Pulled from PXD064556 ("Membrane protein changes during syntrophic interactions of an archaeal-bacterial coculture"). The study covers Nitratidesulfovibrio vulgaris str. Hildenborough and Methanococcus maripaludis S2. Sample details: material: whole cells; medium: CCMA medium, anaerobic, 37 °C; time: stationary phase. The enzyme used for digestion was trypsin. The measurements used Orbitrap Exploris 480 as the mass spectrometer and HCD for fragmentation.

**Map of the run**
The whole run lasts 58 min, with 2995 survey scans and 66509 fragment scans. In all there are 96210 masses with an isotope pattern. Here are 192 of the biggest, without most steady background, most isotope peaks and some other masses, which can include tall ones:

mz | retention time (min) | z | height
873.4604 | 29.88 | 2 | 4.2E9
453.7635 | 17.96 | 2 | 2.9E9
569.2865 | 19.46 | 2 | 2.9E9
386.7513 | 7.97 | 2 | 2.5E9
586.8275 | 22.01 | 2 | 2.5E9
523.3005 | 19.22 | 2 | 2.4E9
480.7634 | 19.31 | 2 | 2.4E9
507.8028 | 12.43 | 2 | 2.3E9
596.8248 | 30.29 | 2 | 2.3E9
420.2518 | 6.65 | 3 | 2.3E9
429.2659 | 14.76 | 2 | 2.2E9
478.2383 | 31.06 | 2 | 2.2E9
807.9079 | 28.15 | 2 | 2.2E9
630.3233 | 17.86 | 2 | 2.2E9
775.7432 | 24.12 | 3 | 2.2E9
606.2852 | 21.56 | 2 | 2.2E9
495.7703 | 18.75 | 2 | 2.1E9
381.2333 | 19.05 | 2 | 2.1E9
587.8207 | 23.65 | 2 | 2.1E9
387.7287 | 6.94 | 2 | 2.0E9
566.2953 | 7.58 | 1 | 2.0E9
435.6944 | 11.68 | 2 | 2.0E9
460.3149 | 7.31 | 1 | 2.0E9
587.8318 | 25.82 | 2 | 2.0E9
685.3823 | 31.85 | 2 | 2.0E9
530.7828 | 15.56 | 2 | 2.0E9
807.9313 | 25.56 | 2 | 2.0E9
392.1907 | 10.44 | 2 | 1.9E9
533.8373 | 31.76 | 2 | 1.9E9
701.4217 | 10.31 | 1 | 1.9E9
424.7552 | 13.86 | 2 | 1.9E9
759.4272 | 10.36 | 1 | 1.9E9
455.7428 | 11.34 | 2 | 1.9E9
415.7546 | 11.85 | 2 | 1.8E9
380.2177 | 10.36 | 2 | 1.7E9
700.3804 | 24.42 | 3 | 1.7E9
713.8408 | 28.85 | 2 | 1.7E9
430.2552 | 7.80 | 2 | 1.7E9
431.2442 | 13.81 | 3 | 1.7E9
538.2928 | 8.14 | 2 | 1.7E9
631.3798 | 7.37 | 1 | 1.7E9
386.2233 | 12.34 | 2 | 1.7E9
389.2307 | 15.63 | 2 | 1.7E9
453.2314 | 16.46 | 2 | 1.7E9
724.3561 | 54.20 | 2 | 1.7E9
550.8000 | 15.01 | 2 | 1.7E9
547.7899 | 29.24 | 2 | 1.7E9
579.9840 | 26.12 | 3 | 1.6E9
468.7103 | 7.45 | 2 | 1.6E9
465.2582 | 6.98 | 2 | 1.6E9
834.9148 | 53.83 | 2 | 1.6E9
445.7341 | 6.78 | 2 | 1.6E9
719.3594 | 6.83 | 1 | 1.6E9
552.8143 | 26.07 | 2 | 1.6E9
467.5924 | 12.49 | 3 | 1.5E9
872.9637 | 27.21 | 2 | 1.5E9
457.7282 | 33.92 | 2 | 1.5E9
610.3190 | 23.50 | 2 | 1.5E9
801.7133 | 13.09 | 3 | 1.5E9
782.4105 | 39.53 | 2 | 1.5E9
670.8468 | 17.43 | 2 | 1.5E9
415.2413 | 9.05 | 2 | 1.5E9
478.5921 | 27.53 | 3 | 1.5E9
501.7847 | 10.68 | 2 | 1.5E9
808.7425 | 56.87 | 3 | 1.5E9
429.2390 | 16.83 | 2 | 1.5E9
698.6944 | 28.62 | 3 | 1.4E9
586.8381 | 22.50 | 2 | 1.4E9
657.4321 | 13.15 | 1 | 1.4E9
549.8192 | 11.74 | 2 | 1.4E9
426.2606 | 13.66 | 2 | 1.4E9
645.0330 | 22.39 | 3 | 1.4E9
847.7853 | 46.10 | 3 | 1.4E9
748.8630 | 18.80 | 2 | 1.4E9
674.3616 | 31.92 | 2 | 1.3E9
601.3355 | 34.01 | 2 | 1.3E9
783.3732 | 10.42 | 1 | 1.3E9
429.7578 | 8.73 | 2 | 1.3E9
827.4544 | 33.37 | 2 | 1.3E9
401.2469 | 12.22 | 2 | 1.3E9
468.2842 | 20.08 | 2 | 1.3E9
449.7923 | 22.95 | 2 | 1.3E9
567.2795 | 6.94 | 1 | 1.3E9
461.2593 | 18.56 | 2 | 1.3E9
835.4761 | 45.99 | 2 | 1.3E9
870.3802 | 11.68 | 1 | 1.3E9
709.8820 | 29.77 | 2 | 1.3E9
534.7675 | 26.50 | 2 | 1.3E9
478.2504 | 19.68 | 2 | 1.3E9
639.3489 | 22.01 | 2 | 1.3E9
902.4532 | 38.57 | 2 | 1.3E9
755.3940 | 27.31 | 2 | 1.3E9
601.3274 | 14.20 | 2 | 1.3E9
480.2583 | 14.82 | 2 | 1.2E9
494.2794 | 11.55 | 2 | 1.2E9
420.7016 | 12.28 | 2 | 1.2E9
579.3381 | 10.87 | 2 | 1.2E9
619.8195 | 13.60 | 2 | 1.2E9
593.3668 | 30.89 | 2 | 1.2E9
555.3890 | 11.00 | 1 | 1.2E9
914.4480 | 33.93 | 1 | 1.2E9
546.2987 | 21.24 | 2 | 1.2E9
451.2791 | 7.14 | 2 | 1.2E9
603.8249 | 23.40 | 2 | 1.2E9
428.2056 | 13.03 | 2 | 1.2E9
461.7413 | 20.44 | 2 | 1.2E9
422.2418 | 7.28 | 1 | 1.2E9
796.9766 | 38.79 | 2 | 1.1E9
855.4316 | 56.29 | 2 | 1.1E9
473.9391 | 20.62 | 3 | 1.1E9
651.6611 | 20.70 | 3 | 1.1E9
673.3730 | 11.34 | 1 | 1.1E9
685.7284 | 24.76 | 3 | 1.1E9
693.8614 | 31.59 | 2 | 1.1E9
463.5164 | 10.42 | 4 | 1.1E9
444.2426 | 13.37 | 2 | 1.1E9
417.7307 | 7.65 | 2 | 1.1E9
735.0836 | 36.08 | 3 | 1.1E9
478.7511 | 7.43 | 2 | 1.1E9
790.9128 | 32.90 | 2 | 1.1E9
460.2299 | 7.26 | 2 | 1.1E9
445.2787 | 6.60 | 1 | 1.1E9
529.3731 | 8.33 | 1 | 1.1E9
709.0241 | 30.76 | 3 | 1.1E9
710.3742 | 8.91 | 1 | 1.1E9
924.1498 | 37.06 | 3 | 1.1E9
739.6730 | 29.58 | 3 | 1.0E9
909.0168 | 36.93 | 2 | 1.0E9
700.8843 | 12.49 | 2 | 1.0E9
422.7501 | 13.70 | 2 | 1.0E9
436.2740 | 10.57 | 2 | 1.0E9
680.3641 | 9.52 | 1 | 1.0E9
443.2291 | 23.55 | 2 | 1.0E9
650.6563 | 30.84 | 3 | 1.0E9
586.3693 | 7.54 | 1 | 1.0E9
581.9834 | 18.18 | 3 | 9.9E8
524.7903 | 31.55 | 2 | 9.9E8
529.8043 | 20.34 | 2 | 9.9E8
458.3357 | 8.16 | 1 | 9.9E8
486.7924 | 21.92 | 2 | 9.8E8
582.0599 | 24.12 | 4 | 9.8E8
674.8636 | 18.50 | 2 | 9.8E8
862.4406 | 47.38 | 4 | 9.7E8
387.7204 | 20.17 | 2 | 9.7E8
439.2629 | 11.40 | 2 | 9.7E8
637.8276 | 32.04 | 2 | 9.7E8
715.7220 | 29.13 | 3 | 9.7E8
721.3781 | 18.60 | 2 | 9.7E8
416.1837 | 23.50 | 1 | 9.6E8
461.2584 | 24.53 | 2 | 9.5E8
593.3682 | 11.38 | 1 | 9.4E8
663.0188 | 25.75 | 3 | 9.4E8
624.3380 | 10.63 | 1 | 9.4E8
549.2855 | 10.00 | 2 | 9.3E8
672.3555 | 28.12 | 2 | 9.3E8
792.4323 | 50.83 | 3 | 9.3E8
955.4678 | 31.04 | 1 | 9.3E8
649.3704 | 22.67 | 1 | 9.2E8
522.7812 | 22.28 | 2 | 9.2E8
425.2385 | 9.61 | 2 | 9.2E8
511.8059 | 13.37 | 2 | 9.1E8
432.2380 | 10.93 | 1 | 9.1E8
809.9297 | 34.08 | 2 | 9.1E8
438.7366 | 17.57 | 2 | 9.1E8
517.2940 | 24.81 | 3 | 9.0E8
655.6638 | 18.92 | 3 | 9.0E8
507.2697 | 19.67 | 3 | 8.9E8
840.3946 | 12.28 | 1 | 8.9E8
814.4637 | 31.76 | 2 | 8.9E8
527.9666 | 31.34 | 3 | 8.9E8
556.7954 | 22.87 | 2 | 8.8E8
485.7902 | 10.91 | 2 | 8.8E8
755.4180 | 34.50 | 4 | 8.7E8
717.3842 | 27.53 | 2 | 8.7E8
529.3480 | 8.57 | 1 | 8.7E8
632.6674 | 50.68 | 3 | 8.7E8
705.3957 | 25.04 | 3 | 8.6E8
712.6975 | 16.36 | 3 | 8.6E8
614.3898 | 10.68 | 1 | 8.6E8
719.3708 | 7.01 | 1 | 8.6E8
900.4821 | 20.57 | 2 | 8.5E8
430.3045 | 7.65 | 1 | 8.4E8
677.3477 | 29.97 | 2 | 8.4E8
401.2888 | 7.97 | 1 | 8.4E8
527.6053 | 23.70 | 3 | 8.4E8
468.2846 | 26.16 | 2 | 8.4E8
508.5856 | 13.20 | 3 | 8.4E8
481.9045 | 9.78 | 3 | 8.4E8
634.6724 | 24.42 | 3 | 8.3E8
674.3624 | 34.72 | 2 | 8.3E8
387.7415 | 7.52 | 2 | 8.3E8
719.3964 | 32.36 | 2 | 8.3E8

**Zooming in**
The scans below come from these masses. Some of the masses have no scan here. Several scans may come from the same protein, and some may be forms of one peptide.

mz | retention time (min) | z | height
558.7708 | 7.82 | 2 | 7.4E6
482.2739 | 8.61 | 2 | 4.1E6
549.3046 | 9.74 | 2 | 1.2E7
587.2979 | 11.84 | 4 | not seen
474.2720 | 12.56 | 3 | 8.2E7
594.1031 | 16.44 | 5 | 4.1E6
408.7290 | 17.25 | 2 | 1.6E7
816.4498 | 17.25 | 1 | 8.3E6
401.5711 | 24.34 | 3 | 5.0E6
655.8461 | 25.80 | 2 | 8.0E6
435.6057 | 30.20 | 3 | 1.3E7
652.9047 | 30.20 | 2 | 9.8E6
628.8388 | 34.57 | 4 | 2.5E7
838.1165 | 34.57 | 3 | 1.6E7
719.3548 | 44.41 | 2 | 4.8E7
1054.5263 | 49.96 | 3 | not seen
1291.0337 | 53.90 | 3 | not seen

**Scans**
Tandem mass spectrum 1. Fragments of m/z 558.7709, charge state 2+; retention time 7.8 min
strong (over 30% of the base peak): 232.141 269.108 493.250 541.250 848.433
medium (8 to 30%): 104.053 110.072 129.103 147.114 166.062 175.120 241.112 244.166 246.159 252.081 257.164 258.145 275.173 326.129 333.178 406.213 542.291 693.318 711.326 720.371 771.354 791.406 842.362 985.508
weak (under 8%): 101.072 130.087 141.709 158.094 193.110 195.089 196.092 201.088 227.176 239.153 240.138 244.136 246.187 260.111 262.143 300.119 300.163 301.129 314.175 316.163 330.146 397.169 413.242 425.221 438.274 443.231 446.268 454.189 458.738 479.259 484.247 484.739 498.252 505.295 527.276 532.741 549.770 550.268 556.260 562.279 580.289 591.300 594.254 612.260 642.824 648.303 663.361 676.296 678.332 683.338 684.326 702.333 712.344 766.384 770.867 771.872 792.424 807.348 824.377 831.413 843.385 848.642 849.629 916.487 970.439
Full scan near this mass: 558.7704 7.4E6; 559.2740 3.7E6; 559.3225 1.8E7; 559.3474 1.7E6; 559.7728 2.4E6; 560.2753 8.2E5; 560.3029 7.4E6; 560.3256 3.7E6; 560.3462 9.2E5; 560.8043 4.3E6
Assignment: MHGAGGTVMQK
Reliability: 99%
Also possible: none in contention
Marked peaks: y9 848.433, b2 269.108, y10^2+ 493.250, y1-18 129.103, b8 711.326, y3 406.213, imm H 110.072, y1 147.114, a2 241.112, imm M 104.053, y7 720.371, y8 791.406, y2-17 258.145, b3 326.129, b8-18 693.318, y2 275.173, b9 842.362, y2-18 257.164, y1-17 130.087, b7-18 594.254, y10-17^2+ 484.739, b7 612.260, b4 397.169, imm Q 101.072, y10-18^2+ 484.247, b5 454.189, b10 970.439, precursor-18^2+ 549.770, y9-17 831.413, internal-HG 195.089

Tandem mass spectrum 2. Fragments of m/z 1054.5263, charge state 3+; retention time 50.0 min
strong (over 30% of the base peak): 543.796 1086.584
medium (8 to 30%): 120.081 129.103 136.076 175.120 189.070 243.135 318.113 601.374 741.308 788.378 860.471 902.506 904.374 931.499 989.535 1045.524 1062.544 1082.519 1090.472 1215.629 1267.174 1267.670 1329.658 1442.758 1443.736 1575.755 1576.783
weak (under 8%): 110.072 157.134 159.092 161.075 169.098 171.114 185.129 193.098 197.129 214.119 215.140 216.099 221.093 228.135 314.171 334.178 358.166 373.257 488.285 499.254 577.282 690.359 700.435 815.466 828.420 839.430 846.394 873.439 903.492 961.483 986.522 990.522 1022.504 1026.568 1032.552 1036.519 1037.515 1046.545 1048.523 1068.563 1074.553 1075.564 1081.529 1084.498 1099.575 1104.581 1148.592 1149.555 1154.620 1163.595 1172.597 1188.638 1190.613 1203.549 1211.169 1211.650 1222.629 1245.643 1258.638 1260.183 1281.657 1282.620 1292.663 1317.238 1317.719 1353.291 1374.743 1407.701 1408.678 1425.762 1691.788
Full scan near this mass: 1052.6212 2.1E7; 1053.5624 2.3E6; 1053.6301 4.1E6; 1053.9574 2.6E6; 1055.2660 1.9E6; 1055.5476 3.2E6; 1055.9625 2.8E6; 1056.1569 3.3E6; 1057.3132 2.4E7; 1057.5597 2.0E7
Assignment: GYLEDYYWITNTSILNEPSSDVIDVVR
Reliability: 99%
Also possible: none in contention
Marked peaks: y10 1086.584, y10^2+ 543.796, y12 1329.658, y13 1442.758, y1 175.120, y11 1215.629, imm Y 136.076, y9 989.535, b6 741.308, b7 904.374, y8 902.506, y5 601.374, b8 1090.472, internal-LE 243.135, y3 373.257, y4 488.285, internal-IT 215.140, y6 700.435, internal-LN 228.135, a2 193.098, b9 1203.549, b2 221.093, y7 815.466, b3 334.178, internal-DVV 314.171, imm W 159.092, y22^2+ 1292.663, internal-TN 216.099, y10-18 1068.563, internal-IT-18 197.129, precursor-18^3+ 1048.523
Probably mixed in: GMEVDPADETMAGLLAEAMR/2 at m/z 1053.98, with b2 189.070, b3 318.113, y5 577.282, y8 860.471, y10 1062.544, y11 1163.595, y15 1575.755

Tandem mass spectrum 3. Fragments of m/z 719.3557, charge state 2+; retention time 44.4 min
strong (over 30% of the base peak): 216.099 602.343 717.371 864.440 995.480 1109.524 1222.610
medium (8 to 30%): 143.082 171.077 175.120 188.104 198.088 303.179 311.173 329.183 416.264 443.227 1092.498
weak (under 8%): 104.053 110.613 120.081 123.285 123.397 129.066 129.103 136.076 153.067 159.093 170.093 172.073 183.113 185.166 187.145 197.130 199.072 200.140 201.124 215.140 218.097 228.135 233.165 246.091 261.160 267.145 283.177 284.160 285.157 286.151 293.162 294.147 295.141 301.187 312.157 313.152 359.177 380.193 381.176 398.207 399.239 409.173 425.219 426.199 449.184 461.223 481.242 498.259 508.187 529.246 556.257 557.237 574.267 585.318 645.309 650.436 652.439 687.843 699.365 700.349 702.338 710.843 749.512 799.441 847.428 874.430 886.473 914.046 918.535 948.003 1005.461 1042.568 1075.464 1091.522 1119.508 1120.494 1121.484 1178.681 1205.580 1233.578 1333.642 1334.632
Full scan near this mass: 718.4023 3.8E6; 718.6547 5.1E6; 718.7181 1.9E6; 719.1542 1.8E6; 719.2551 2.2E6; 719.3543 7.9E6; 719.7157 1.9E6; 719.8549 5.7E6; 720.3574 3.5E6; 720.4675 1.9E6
Assignment: NTLNMFDWLQR
Reliability: 99%
Also possible: none in contention
Marked peaks: y8 1109.524, y6 864.440, y7 995.480, b2 216.099, y4 602.343, y9 1222.610, y5 717.371, a2 188.104, b2-18 198.088, b3-18 311.173, y8-17 1092.498, b3 329.183, y3 416.264, y1 175.120, y2 303.179, b4 443.227, b4-17 426.199, internal-LN 228.135, internal-TL-28 187.145, y9-17 1205.580, imm F 120.081, b5 574.267, b4-18 425.219, a3 301.187, b3-17 312.157, b5-17 557.237, y2-17 286.151, imm M 104.053, internal-TL 215.140, y4-17 585.318, internal-LNM 359.177, internal-NM 246.091, b2-17 199.072, internal-TL-18 197.130, y3-17 399.239, y5-17 700.349, internal-NM-28 218.097, internal-FDW 449.184, internal-LN-28 200.140, internal-NMFD 508.187, imm W 159.093, b5-18 556.257, y8-18 1091.522, precursor-17^2+ 710.843, y5-18 699.365

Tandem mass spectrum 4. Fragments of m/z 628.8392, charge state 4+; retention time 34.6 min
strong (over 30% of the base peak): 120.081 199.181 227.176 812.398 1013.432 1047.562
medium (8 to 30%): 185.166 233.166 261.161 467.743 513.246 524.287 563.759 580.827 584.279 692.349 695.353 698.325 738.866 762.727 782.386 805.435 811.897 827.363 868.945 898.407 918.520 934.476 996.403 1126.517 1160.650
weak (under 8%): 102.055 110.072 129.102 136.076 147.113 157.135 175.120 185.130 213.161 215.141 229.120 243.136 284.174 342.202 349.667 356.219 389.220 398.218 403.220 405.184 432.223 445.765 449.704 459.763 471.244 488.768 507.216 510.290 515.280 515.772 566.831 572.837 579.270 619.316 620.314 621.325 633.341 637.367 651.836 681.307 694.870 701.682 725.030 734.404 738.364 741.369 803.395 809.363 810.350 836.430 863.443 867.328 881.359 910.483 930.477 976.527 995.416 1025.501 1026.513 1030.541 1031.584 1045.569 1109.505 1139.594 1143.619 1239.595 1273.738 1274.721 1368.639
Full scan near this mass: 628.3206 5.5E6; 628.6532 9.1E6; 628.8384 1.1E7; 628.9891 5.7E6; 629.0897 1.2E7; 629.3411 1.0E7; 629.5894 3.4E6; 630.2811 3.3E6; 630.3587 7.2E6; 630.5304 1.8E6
Assignment: LIIANQHQILELIDAENADNHK
Reliability: 99%
Also possible: none in contention
Marked peaks: a2 199.181, y9 1013.432, b2 227.176, y6 698.325, y8 898.407, y7 827.363, y10 1126.517, y9-17 996.403, b8 918.520, y20^3+ 762.727, y5 584.279, y10^2+ 563.759, y4 513.246, b8^2+ 459.763, y9^2+ 507.216, internal-LE 243.136, y8^2+ 449.704, y3 398.218, internal-LID 342.202, y11^2+ 620.314, y6-17 681.307, y19^3+ 725.030, b11^2+ 637.367, y1-18 129.102, y9-18 995.416, b11 1273.738, imm E 102.055, y8-17 881.359, internal-ELID 471.244, y7-18^2+ 405.184, y16^2+ 930.477, y7-18 809.363, y11 1239.595, y7-17 810.350, b9 1031.584, internal-ID 229.120, internal-IA 185.130, y10-17 1109.505, y2 284.174, imm H 110.072, internal-ILE 356.219, internal-LE-28 215.141, y12 1368.639, internal-IA-28 157.135, y1 147.113, y6^2+ 349.667, y13^2+ 741.369, b10^2+ 572.837
Probably mixed in: FLFSSYLDKYSTQQR/3 at m/z 628.32, with y1 175.120, b2 261.161, y5 619.316, y6 782.386, y7 910.483, y8 1025.501

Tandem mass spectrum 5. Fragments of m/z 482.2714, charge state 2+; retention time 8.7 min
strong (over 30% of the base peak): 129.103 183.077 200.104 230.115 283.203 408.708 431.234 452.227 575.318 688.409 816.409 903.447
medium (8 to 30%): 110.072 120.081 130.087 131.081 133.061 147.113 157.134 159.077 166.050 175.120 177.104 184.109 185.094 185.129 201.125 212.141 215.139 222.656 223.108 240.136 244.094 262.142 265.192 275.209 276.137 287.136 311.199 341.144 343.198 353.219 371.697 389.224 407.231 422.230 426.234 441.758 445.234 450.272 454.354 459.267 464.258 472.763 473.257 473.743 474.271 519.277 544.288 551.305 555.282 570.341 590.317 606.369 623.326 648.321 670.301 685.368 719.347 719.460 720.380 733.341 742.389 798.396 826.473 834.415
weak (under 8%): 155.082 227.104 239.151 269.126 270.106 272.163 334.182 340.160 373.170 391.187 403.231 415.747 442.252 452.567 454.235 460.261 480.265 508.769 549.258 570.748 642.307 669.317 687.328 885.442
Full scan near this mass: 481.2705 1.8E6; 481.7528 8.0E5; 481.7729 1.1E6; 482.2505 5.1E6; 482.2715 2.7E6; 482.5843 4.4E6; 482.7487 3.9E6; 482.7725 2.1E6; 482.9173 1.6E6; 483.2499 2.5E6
Assignment: M[Oxidation]KLTAVER
Reliability: 99%
Also possible: none in contention
Marked peaks: y6 688.409, y5 575.318, precursor-64^2+ 450.272, y1 175.120, b2 276.137, b2-64 212.141, y4 474.271, b5-17 544.288, b3 389.224, y2-17 287.136, y3 403.231
Probably mixed in: AQSAALSPEAKEDK/3 at m/z 482.25, with y1 147.113, b2 200.104, y2 262.142, y3 391.187, y4 519.277, y5 590.317, y7 816.409, y8 903.447

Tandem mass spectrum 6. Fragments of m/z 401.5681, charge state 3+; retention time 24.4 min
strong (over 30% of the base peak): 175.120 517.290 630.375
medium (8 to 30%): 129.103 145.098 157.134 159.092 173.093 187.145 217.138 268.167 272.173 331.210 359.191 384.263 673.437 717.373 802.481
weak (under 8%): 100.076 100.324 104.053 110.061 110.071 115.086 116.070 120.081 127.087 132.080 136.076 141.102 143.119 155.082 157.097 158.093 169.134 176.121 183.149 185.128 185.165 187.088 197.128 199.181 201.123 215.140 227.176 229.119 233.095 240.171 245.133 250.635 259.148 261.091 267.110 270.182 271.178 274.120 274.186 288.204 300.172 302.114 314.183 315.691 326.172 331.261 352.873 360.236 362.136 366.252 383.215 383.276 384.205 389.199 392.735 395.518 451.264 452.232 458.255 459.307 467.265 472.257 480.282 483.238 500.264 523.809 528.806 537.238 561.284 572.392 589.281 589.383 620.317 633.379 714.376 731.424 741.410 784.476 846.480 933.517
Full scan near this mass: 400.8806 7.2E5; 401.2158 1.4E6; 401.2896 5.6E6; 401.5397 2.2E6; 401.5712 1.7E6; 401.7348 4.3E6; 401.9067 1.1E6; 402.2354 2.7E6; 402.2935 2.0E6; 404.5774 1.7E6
Assignment: GVLMETIVGKR
Reliability: 90%
Also possible: none in contention
Marked peaks: y1 175.120, a2 129.103, y7 802.481, y6 673.437, y4 459.307, y7-18^2+ 392.735, y3 360.236, b2 157.097, y5 572.392, y8^2+ 467.265, y9^2+ 523.809, y1-17 158.093, y8 933.517, b4-18 383.215, imm M 104.053, y1 isotope 176.121, y8-18^2+ 458.255, y7-18 784.476, b3 270.182
Probably mixed in: ATIWGVR/2 at m/z 401.73, with b2 173.093, y2 274.186, y3 331.210, b4 472.257, y4 517.290, y5 630.375, y6 731.424

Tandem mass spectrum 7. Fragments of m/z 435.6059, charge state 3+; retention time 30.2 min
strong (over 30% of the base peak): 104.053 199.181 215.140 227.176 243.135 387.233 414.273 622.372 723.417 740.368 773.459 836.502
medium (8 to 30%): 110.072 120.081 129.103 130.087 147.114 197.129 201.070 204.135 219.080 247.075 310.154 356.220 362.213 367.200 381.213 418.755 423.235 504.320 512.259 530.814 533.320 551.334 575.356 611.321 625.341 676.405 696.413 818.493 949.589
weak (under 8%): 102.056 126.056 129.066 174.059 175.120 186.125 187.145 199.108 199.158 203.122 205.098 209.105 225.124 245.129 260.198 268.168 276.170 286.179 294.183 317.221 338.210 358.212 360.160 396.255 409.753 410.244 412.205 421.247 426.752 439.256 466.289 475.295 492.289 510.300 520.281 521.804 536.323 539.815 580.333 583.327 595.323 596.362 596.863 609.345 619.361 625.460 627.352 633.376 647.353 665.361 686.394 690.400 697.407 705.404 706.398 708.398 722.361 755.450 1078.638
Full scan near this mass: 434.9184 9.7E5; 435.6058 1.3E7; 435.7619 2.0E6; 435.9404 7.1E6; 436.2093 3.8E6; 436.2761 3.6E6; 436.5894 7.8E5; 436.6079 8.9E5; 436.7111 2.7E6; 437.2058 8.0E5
Assignment: ILEILTAHPLGK
Reliability: 99%
Also possible: none in contention
Marked peaks: a2 199.181, y7 723.417, internal-LT 215.140, y8 836.502, y4 414.273, internal-LE 243.135, b2 227.176, y6 622.372, y1 147.114, y8^2+ 418.755, y10-18^2+ 530.814, y1-18 129.103, y5 551.334, y9 949.589, b3 356.220, y2 204.135, y1-17 130.087, internal-LT-18 197.129, internal-LTAH 423.235, y7^2+ 362.213, imm H 110.072, internal-TAH 310.154, y8-18 818.493, y9^2+ 475.295, imm E 102.056, y10^2+ 539.815, y8-17^2+ 410.244, y11^2+ isotope 596.863, y11^2+ 596.362, b3-18 338.210, y9-18^2+ 466.289, y3 317.221, internal-LE-18 225.124, y7-17 706.398, y2-18 186.125, internal-LT-28 187.145, internal-PLG 268.168, y5^2+ 276.170, y10 1078.638, internal-AH 209.105, y8-18^2+ 409.753, y7-18 705.404, internal-LTA 286.179
Probably mixed in: MDLMSFK/2 at m/z 436.21, with b2 247.075, y2 294.183, b3 360.160, y3 381.213, y4 512.259, y5 625.341, y6 740.368

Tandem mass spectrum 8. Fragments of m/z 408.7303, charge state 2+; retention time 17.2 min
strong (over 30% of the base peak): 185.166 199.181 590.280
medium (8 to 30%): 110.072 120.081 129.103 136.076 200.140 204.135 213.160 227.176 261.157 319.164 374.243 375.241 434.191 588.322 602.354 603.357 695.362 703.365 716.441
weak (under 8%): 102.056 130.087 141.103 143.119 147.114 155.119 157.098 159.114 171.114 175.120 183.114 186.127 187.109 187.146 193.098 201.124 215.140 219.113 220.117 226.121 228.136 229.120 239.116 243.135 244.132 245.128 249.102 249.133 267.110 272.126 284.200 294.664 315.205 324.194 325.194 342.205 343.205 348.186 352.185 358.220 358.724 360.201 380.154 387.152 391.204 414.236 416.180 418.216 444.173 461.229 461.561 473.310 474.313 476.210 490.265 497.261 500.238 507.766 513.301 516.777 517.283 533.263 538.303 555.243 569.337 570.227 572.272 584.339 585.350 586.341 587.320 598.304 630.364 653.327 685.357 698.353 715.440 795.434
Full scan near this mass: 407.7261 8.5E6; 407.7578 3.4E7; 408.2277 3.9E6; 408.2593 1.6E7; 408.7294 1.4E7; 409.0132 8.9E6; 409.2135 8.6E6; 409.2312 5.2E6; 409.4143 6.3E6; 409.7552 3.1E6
Assignment: LLGVDDGK
Reliability: 99%
Also possible: none in contention
Marked peaks: y6 590.280, a2 199.181, y7 703.365, y1-18 129.103, y2 204.135, y4 434.191, y3 319.164, b2 227.176, y1 147.114, y5 533.263, y2-17 187.109, y6-18 572.272, y4-18 416.180, internal-GVD 272.126, y7^2+ 352.185, y1-17 130.087, y7-18 685.357, internal-GVDD 387.152, b3 284.200

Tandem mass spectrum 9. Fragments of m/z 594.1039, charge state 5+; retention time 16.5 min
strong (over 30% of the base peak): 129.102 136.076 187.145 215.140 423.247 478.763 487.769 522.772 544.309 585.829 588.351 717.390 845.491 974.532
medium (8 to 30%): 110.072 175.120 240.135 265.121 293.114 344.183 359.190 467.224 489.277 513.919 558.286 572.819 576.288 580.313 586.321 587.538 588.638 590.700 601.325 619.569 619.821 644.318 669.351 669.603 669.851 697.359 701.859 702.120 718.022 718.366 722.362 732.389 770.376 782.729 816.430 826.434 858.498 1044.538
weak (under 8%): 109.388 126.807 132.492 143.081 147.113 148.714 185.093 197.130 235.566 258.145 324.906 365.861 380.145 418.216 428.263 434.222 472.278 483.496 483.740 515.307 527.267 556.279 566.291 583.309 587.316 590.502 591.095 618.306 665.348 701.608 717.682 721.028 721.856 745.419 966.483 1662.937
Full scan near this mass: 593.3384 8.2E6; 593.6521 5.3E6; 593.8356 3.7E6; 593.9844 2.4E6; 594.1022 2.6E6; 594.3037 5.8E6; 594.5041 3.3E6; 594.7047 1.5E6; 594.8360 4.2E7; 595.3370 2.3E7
Assignment: YESLKWTKPKDHNSHAPMVHIYER
Reliability: 99%
Also possible: none in contention
Marked peaks: imm Y 136.076, y8^2+ 522.772, a2 265.121, imm H 110.072, y16^3+ 644.318, y4 580.313, y1 175.120, y9^2+ 558.286, y8 1044.538, y5^2+ 359.190, y3 467.224, b18^3+ isotope 718.022, b2 293.114, y19^3+ 782.729, precursor-17^5+ 590.700, y6 816.430, precursor-18^5+ 590.502, y10-17^2+ 618.306, b18^3+ 717.682, b3 380.145, y10^3+ 418.216
Probably mixed in: TLEKEVNSLR/2 at m/z 594.84, with b2 215.140, b3 344.183, b4 472.278, y4 489.277, y5 588.351, b5 601.325, y6 717.390, y7 845.491, y8 974.532

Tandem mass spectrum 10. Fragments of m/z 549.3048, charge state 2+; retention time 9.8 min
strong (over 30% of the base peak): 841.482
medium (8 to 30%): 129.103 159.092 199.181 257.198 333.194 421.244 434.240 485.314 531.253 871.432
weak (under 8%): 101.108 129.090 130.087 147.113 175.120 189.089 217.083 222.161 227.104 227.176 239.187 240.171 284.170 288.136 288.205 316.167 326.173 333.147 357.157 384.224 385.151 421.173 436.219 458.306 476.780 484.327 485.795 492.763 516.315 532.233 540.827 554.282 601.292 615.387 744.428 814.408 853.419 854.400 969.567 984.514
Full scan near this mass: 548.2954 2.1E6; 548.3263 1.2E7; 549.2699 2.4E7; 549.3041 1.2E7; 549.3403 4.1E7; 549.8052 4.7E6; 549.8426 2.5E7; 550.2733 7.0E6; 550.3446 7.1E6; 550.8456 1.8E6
Assignment: IIGNVTSEHK
Reliability: 90%
Also possible: none in contention
Marked peaks: y1-18 129.103, y8 871.432, a2 199.181, y1 147.113, imm K 101.108, y5 601.292, y9 984.514, b2 227.176, y9^2+ 492.763, y1-17 130.087, y7 814.408, y2 284.170, y8-17 854.400, y8^2+ 436.219, y8-18 853.419
Probably mixed in: KKPEVVEIR/2 at m/z 549.34, with y1 175.120, b2 257.198, y2 288.205, y4 516.315, y5 615.387, y6 744.428, y7 841.482

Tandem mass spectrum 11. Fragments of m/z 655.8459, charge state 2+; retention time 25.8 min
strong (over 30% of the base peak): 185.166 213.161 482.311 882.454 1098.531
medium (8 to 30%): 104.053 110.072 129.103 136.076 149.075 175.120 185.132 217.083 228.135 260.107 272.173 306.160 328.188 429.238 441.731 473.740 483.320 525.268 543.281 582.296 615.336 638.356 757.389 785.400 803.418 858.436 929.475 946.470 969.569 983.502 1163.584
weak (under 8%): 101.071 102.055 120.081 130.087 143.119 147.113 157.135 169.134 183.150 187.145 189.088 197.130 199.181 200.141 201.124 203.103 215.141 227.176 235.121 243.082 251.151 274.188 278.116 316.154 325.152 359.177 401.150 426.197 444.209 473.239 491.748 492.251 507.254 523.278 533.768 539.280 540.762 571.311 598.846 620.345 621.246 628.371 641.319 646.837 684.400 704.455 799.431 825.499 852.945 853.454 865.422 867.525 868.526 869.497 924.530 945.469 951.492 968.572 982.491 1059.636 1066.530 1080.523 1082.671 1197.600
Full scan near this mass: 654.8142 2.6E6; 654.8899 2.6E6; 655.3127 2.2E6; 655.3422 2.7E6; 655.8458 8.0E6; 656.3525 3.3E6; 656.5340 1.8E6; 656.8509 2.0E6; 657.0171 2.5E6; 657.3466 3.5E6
Assignment: IVDTPMGDPIPR
Reliability: 99%
Also possible: none in contention
Marked peaks: y8 882.454, y4 482.311, y10 1098.531, a2 185.166, b2 213.161, imm M 104.053, y9 983.502, y8^2+ 441.731, b3 328.188, internal-DT 217.083, y1 175.120, b4 429.238, y7 785.400, y2 272.173, y11 1197.600, y10-18^2+ 540.762, internal-PMGD 401.150, y9^2+ 492.251, y10-18 1080.523, y8-17 865.422, precursor-18^2+ 646.837, internal-DT-28 189.088, internal-VDT 316.154

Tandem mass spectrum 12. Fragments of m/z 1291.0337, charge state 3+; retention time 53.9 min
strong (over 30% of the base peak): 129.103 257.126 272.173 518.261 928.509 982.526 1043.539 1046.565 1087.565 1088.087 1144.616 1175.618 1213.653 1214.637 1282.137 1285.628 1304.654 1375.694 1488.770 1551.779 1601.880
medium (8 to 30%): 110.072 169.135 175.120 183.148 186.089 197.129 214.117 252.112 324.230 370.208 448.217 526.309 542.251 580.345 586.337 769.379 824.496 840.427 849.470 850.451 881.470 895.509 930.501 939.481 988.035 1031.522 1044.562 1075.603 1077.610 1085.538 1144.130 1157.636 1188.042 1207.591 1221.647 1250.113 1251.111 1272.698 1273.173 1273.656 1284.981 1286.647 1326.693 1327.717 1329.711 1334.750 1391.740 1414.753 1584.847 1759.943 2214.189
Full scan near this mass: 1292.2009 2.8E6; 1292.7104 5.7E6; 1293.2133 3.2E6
Assignment: SDLGILIHEDKIPISDEVQ[Deamidated]AIGEALGIDPLTVANEGK
Reliability: 30%
Also possible: SDLGILIHEDKIPISDEVQAIGEALGIDPLTVANEGK picked at isotope +1, probability 30%; SDLGILIHEDKLPISDEVQAIGEALGIDPLTVANEGK picked at isotope +1, probability 30%
Marked peaks under the best match: y12 1213.653, y10 1043.539, b21^2+ 1144.616, y9 928.509, b20^2+ 1088.087, y1-18 129.103, y5 518.261, b27^2+ 1414.753, b11 1221.647, b12 1334.750, b25^2+ 1329.711, b24^2+ 1273.173, imm H 110.072, b8 849.470, b18^2+ 988.035

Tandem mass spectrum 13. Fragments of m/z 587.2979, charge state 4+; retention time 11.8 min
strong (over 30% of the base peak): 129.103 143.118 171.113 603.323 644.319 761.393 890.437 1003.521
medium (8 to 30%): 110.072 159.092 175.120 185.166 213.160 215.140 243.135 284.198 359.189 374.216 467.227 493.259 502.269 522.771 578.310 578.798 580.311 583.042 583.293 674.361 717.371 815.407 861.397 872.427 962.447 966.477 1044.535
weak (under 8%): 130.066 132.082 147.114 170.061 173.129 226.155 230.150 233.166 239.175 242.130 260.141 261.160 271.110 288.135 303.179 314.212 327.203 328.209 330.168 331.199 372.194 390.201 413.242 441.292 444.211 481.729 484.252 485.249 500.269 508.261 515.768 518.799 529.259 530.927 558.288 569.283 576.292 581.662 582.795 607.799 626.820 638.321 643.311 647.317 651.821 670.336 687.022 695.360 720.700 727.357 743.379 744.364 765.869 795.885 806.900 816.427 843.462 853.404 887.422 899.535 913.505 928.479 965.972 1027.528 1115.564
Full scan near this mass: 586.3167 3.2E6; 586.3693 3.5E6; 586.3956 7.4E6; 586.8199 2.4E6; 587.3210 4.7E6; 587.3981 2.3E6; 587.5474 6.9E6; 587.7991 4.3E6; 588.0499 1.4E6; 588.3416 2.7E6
Relative to scan 9, the neutral mass is about 620.32 Da lighter. Recurring here: that scan's y1, y3, y4, y5^2+, y8, y8^2+, y9^2+ and y16^3+.
Assignment: WTKPKDHNSHAPMVHIYER
Reliability: 99%
Also possible: none in contention
Marked peaks: y16^3+ 644.319, imm H 110.072, y4 580.311, y8 1044.535, imm W 159.092, y5 717.371, y3 467.227, y8^2+ 522.771, y5^2+ 359.189, precursor-17^4+ 583.042, precursor-17^4+ isotope 583.293, y1 175.120, y16^2+ isotope 966.477, b14^2+ 815.407, y16^2+ 965.972, y13^3+ 530.927, y17^3+ 687.022, y9^2+ 558.288, b11^2+ 651.821, b2 288.135, internal-TKP 327.203, y18^3+ 720.700, precursor-18^4+ 582.795, y9 1115.564, y14^2+ 853.404, b13^2+ 765.869, y11^2+ 670.336, y10^2+ 626.820, a2 260.141, y12^2+ 727.357, y13^2+ 795.885, b11-17^2+ 643.311

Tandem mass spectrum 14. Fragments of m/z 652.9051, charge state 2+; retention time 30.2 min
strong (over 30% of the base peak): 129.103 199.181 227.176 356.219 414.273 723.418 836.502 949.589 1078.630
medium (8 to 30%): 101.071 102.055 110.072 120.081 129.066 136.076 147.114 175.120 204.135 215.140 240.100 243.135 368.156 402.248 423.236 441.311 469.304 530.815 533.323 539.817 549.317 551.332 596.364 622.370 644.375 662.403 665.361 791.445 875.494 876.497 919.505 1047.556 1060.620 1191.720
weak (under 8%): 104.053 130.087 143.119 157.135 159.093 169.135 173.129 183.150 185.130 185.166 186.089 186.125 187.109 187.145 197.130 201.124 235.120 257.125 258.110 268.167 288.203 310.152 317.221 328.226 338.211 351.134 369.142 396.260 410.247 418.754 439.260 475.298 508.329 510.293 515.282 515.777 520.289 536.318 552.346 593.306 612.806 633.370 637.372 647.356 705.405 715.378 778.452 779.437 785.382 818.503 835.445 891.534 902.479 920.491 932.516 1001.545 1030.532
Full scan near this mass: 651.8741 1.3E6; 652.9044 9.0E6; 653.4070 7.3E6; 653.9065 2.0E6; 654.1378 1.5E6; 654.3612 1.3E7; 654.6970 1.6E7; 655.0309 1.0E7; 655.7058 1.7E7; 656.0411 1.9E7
The same neutral mass as scan 7, in a different charge state and at about the same time. Shared peaks include scan 7's y7, y8, y8^2+, y9, y9^2+, y10, y10^2+ and y11^2+.
Assignment: ILEILTAHPLGK
Reliability: 99%
Also possible: none in contention
Marked peaks: y8 836.502, a2 199.181, y10 1078.630, b2 227.176, b3 356.219, y7 723.418, y4 414.273, y9 949.589, y1-18 129.103, internal-LE 243.135, y6 622.370, b4 469.304, y5 551.332, internal-LT 215.140, y11^2+ 596.364, y10-18 1060.620, y2 204.135, imm H 110.072, y10-18^2+ 530.815, y11 1191.720, y1 147.114, y10^2+ 539.817, imm E 102.055, a4 441.311, internal-LTAH 423.236, y1-17 130.087, internal-LT-18 197.130, y9^2+ 475.298, b8 891.534, internal-PLG 268.167, a3 328.226, y7-18 705.405, y2-18 186.125, y3 317.221, y8^2+ 418.754, y4-18 396.260, internal-TAH 310.152, y2-17 187.109, b3-18 338.211, internal-LT-28 187.145, internal-HP 235.120

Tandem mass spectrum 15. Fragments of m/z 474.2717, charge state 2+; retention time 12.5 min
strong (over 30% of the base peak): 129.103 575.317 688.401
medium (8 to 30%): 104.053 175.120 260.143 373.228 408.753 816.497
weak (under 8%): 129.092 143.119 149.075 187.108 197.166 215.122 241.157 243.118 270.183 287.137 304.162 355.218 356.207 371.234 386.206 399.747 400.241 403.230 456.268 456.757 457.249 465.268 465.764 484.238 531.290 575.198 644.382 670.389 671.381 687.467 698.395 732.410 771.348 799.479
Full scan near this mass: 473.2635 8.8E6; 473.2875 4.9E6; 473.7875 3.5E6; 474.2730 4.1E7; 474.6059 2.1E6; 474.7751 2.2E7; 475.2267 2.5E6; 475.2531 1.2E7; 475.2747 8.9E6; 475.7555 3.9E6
Against scan 5, the neutral mass is about 16.00 Da lighter. Recurring here: scan 5's y1, y3, y5 and y6. Moved by the same mass: scan 5's b2 to 260.143, b3 to 373.228.
Assignment: MKLTAVER
Reliability: 99%
Also possible: none in contention
Marked peaks: y6 688.401, y5 575.317, y7^2+ 408.753, y7 816.497, b3 373.228, imm M 104.053, b2 260.143, y1 175.120, y6-18 670.389, y3 403.230, b3-18 355.218, b2-17 243.118, y7-17^2+ 400.241, y7-18^2+ 399.747, y2-17 287.137, y6-17 671.381, precursor-18^2+ 465.268, y3-17 386.206, y2 304.162, b6 644.382, b4-18 456.268, precursor-17^2+ 465.764, b4-17 457.249

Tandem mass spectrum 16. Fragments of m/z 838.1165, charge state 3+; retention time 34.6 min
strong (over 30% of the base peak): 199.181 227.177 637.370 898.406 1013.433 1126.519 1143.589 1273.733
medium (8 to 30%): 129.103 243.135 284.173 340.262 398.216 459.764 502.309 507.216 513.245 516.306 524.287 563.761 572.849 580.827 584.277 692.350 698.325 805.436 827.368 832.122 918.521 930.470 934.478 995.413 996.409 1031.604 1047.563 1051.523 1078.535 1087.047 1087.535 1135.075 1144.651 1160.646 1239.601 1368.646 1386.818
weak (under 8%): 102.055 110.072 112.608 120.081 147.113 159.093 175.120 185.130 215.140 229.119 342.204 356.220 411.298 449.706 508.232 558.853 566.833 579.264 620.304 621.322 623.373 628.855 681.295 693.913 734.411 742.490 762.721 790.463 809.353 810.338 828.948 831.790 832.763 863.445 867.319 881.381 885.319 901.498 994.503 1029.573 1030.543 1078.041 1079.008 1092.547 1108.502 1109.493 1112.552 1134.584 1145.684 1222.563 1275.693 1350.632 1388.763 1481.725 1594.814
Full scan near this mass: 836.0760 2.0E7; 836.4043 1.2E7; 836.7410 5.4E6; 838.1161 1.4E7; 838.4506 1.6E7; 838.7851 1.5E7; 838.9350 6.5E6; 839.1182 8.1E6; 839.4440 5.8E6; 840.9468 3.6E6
Same neutral mass as scan 4, in a different charge state and at about the same time. The peaks in common include scan 4's y9^2+, y10, y10^2+, y11, y11^2+, y12, y16^2+ and y20^3+.
Assignment: LIIANQHQILELIDAENADNHK
Reliability: 99%
Also possible: none in contention
Marked peaks: y9 1013.433, a2 199.181, b2 227.177, b11^2+ 637.370, y8 898.406, y10 1126.519, b11 1273.733, y20^2+ 1143.589, b9 1031.604, b8 918.521, y6 698.325, y7 827.368, y1-18 129.103, y19^2+ 1087.047, b9^2+ 516.306, b12 1386.818, y11 1239.601, y9-17 996.409, b10^2+ 572.849, b8^2+ 459.764, y3 398.216, b3 340.262, y12 1368.646, y20-17^2+ 1135.075, y16^2+ 930.470, internal-LE 243.135, y5 584.277, y18^2+ 1051.523, y10^2+ 563.761, y2 284.173, y19-17^2+ 1078.535, y9-18 995.413, y9^2+ 507.216, y4 513.245, y13 1481.725, y20-18^2+ 1134.584, y1 147.113, b12^2+ 693.913, y8^2+ 449.706, imm H 110.072, y10-17 1109.493, y20^3+ 762.721, y8-17 881.381, internal-ILE 356.220, y6-17 681.295, y7-18 809.353, y11^2+ 620.304, internal-LID 342.204, internal-LE-28 215.140, y7-17 810.338, b4 411.298, b7 790.463, y10-18 1108.502, b11-17^2+ 628.855, imm E 102.055, b8-17 901.498, internal-NQHQ 508.232, y19-18^2+ 1078.041, y17^2+ 994.503, y14 1594.814, internal-ID 229.119, y12-18 1350.632, internal-IA 185.130

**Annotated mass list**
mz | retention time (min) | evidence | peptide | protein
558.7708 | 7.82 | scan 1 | MHGAGGTVMQK | hypE
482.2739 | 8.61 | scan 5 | M[Oxidation]KLTAVER | YfbU family protein (Q72FI6)
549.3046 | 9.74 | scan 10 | IIGNVTSEHK | hypE
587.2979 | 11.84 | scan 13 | WTKPKDHNSHAPMVHIYER | YfbU family protein (Q72FI6)
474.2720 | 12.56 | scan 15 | MKLTAVER | YfbU family protein (Q72FI6)
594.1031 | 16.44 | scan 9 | YESLKWTKPKDHNSHAPMVHIYER | YfbU family protein (Q72FI6)
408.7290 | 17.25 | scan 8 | LLGVDDGK | YfbU family protein (Q72FI6)
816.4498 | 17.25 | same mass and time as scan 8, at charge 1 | LLGVDDGK | YfbU family protein (Q72FI6)
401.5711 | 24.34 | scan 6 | GVLMETIVGKR | hypE
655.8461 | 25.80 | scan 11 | IVDTPMGDPIPR | hypE
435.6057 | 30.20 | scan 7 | ILEILTAHPLGK | hypE
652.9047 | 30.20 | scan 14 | ILEILTAHPLGK | hypE
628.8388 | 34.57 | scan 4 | LIIANQHQILELIDAENADNHK | YfbU family protein (Q72FI6)
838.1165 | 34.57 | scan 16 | LIIANQHQILELIDAENADNHK | YfbU family protein (Q72FI6)
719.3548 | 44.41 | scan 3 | NTLNMFDWLQR | YfbU family protein (Q72FI6)
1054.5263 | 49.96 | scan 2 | GYLEDYYWITNTSILNEPSSDVIDVVR | YfbU family protein (Q72FI6)
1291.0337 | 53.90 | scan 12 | SDLGILIHEDKIPISDEVQ[Deamidated]AIGEALGIDPLTVANEGK (I or L uncertain) | hypE

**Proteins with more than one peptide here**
- Scans 1, 6, 7, 10, 11, 12 and 14: 6 peptides of Hydrogenase expression/formation protein (hypE, Q6M0J6, Methanococcus maripaludis). These scans cover residues 6-16, 236-272, 285-296 and 300-332 of its 334 residues.
- Scans 2, 3, 4, 5, 8, 9, 13, 15 and 16: 7 peptides of YfbU family protein (DVU_0227, Q72FI6, Nitratidesulfovibrio vulgaris). These scans cover residues 1-30, 39-84 and 120-143 of its 176 residues.